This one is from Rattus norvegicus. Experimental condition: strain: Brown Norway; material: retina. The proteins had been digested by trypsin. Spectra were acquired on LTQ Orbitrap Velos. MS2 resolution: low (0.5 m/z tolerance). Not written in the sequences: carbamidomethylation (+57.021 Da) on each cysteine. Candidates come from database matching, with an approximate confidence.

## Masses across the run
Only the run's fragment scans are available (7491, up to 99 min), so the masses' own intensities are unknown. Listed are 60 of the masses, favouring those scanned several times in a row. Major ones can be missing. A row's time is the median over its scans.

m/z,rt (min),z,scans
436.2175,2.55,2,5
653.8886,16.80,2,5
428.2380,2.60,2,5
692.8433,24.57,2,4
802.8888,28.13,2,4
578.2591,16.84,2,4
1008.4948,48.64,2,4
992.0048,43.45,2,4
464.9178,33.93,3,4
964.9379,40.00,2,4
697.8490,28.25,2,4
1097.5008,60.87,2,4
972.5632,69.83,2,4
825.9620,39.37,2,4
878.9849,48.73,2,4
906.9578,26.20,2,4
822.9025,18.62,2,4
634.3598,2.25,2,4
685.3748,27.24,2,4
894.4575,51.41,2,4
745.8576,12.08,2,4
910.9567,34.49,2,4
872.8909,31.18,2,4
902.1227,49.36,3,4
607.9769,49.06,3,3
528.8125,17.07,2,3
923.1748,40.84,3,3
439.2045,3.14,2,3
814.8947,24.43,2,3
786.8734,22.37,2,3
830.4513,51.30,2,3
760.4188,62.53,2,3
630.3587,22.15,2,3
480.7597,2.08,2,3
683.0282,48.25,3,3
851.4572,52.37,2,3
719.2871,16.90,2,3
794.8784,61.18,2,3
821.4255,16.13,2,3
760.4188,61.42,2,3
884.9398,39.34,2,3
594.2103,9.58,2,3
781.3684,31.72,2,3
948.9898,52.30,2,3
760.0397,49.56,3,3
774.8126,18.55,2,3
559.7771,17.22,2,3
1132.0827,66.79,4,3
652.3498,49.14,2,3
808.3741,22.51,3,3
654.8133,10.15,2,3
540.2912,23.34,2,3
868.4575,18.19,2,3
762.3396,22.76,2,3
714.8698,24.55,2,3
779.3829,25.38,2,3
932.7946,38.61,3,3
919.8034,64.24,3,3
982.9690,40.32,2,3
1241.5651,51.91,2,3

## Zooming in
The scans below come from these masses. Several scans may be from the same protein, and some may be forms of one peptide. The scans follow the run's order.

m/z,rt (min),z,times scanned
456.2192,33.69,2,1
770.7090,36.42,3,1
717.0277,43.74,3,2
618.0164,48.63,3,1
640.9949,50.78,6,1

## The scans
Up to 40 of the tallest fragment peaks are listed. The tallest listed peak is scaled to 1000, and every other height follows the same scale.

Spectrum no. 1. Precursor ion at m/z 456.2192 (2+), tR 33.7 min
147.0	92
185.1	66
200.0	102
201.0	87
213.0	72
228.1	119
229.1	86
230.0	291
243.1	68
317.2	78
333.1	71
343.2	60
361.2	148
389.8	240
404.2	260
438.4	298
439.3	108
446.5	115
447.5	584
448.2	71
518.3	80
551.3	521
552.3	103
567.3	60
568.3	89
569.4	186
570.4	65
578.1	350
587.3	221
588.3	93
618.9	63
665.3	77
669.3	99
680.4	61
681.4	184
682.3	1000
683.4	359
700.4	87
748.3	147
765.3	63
Fragment ions:
m/z 147.0: y1
m/z 317.2: y3
m/z 404.2: y4
m/z 551.3: y5
m/z 682.3: y6
m/z 230.0: b2
m/z 361.2: b3
m/z 765.3: b7
m/z 243.1: y2-NH3
m/z 665.3: y6-NH3
m/z 389.8: y7-H2O++
m/z 213.0: b2-NH3
m/z 343.2: b3-H2O
m/z 578.1: b5-NH3
m/z 748.3: b7-NH3
m/z 333.1: a3
m/z 447.5: precursor-H2O++
m/z 552.3: y5 iso1
m/z 683.4: y6 iso1
Sequence: DNMFSGLK
Match probability: 0.99
Alternatives: n/a
Source protein: Glucose-6-phosphate isomerase (Gpi, Q6P6V0)

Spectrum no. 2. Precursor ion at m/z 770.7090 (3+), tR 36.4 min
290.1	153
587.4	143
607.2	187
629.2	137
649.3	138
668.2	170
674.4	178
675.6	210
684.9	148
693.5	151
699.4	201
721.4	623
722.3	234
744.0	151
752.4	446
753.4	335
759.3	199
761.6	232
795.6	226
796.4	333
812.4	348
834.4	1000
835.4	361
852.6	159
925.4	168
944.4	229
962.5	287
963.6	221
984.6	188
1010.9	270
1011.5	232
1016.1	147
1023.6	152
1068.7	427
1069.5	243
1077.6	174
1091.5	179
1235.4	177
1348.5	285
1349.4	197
Fragment ions:
m/z 290.1: y2
m/z 607.2: y5
m/z 721.4: y6
m/z 834.4: y7
m/z 962.5: y8
m/z 1077.6: y19++
m/z 699.4: b7
m/z 944.4: b9
m/z 1091.5: b10
m/z 1235.4: b12
m/z 1348.5: b13
m/z 795.6: b15++
m/z 852.6: b16++
m/z 1010.9: b19++
m/z 1068.7: b20++
m/z 675.6: y18+++ or y12-NH3++
m/z 722.3: y6 iso1
m/z 835.4: y7 iso1
m/z 963.6: y8 iso1
m/z 1349.4: b13 iso1
Sequence: GVEAARDNMFSGLKINSTEDR
Match probability: 0.99
Alternatives: n/a
Source protein: Glucose-6-phosphate isomerase (Gpi, Q6P6V0)

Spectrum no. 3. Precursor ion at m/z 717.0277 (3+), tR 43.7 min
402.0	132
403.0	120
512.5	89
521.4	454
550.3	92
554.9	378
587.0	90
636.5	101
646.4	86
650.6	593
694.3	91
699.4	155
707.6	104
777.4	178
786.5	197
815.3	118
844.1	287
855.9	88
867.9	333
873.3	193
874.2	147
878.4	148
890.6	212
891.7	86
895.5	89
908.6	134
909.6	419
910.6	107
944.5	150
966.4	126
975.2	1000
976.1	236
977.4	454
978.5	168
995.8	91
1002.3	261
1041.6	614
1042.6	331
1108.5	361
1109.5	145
Fragment ions:
m/z 944.5: y8
m/z 1041.6: y9
m/z 521.4: y9++
m/z 587.0: y10++
m/z 636.5: y11++
m/z 694.3: y12++
m/z 786.5: y14++
m/z 844.1: y15++
m/z 909.6: y16++
m/z 975.2: y17++
m/z 650.6: y17+++
m/z 878.4: b8
m/z 977.4: b9
m/z 1108.5: b10
m/z 554.9: b10++
m/z 1002.3: b18++
m/z 699.4: y6-NH3
m/z 512.5: y9-H2O++
m/z 777.4: y14-H2O++
m/z 978.5: b9 iso1
m/z 1042.6: y9 iso1
m/z 1109.5: b10 iso1
Sequence: SIMMDGKDVMPEVNKVLDK
Match probability: 0.99
Alternatives: n/a
Source protein: Glucose-6-phosphate isomerase (Gpi, Q6P6V0)

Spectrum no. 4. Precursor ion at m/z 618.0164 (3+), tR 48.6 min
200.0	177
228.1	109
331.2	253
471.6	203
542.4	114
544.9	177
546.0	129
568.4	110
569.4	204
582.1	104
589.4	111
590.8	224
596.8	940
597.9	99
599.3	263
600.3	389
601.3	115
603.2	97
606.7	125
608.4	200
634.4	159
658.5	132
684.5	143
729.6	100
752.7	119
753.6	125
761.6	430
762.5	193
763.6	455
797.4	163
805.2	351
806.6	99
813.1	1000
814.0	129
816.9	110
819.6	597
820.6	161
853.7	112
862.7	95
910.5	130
Fragment ions:
m/z 331.2: y3
m/z 658.5: y6
m/z 805.2: y7
m/z 763.6: y13++
m/z 813.1: y14++
m/z 542.4: y14+++
m/z 228.1: b2
m/z 797.4: b7
m/z 910.5: b8
m/z 761.6: b13++
m/z 853.7: b15++
m/z 200.0: a2 or y2-H2O
m/z 471.6: y12+++ or y8++
Sequence: NLVNKEVLHM(+15.99)LVDLAK
Match probability: 0.99
Alternatives: n/a
Source protein: Glucose-6-phosphate isomerase (Gpi, Q6P6V0)

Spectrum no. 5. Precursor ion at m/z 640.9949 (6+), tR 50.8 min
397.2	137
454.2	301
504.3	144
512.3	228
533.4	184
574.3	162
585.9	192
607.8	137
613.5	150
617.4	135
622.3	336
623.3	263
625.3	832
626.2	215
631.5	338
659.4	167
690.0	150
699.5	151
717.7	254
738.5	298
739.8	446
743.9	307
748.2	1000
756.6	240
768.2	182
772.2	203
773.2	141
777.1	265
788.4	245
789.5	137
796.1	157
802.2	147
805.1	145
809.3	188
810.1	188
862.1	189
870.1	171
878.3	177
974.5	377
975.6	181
Fragment ions:
m/z 397.2: y3
m/z 625.3: y5
m/z 738.5: y6
m/z 699.5: y12++
m/z 756.6: y13++
m/z 870.1: y15++
m/z 659.4: b5
m/z 788.4: b6
m/z 974.5: b8
m/z 739.8: b18+++
m/z 512.3: b4 or y4
m/z 626.2: y5 iso1
m/z 789.5: b6 iso1
m/z 975.6: b8 iso1
Sequence: LRELFEADPERFNHFSLNLNTNHGHILLDYSK picked at isotope +1
Match probability: 0.90
Alternatives: n/a
Source protein: Glucose-6-phosphate isomerase (Gpi, Q6P6V0)

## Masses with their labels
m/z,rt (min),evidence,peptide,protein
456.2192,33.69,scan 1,DNMFSGLK,Gpi
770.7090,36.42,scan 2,GVEAARDNMFSGLKINSTEDR,Gpi
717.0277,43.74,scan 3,SIMMDGKDVMPEVNKVLDK,Gpi
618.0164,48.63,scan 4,NLVNKEVLHM(+15.99)LVDLAK,Gpi
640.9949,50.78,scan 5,LRELFEADPERFNHFSLNLNTNHGHILLDYSK picked at isotope +1,Gpi

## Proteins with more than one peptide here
- Scans 1, 2, 3, 4 and 5: 5 peptides of Glucose-6-phosphate isomerase (Gpi, Q6P6V0). These scans cover residues 26-73, 76-96 and 110-128 of its 558 residues.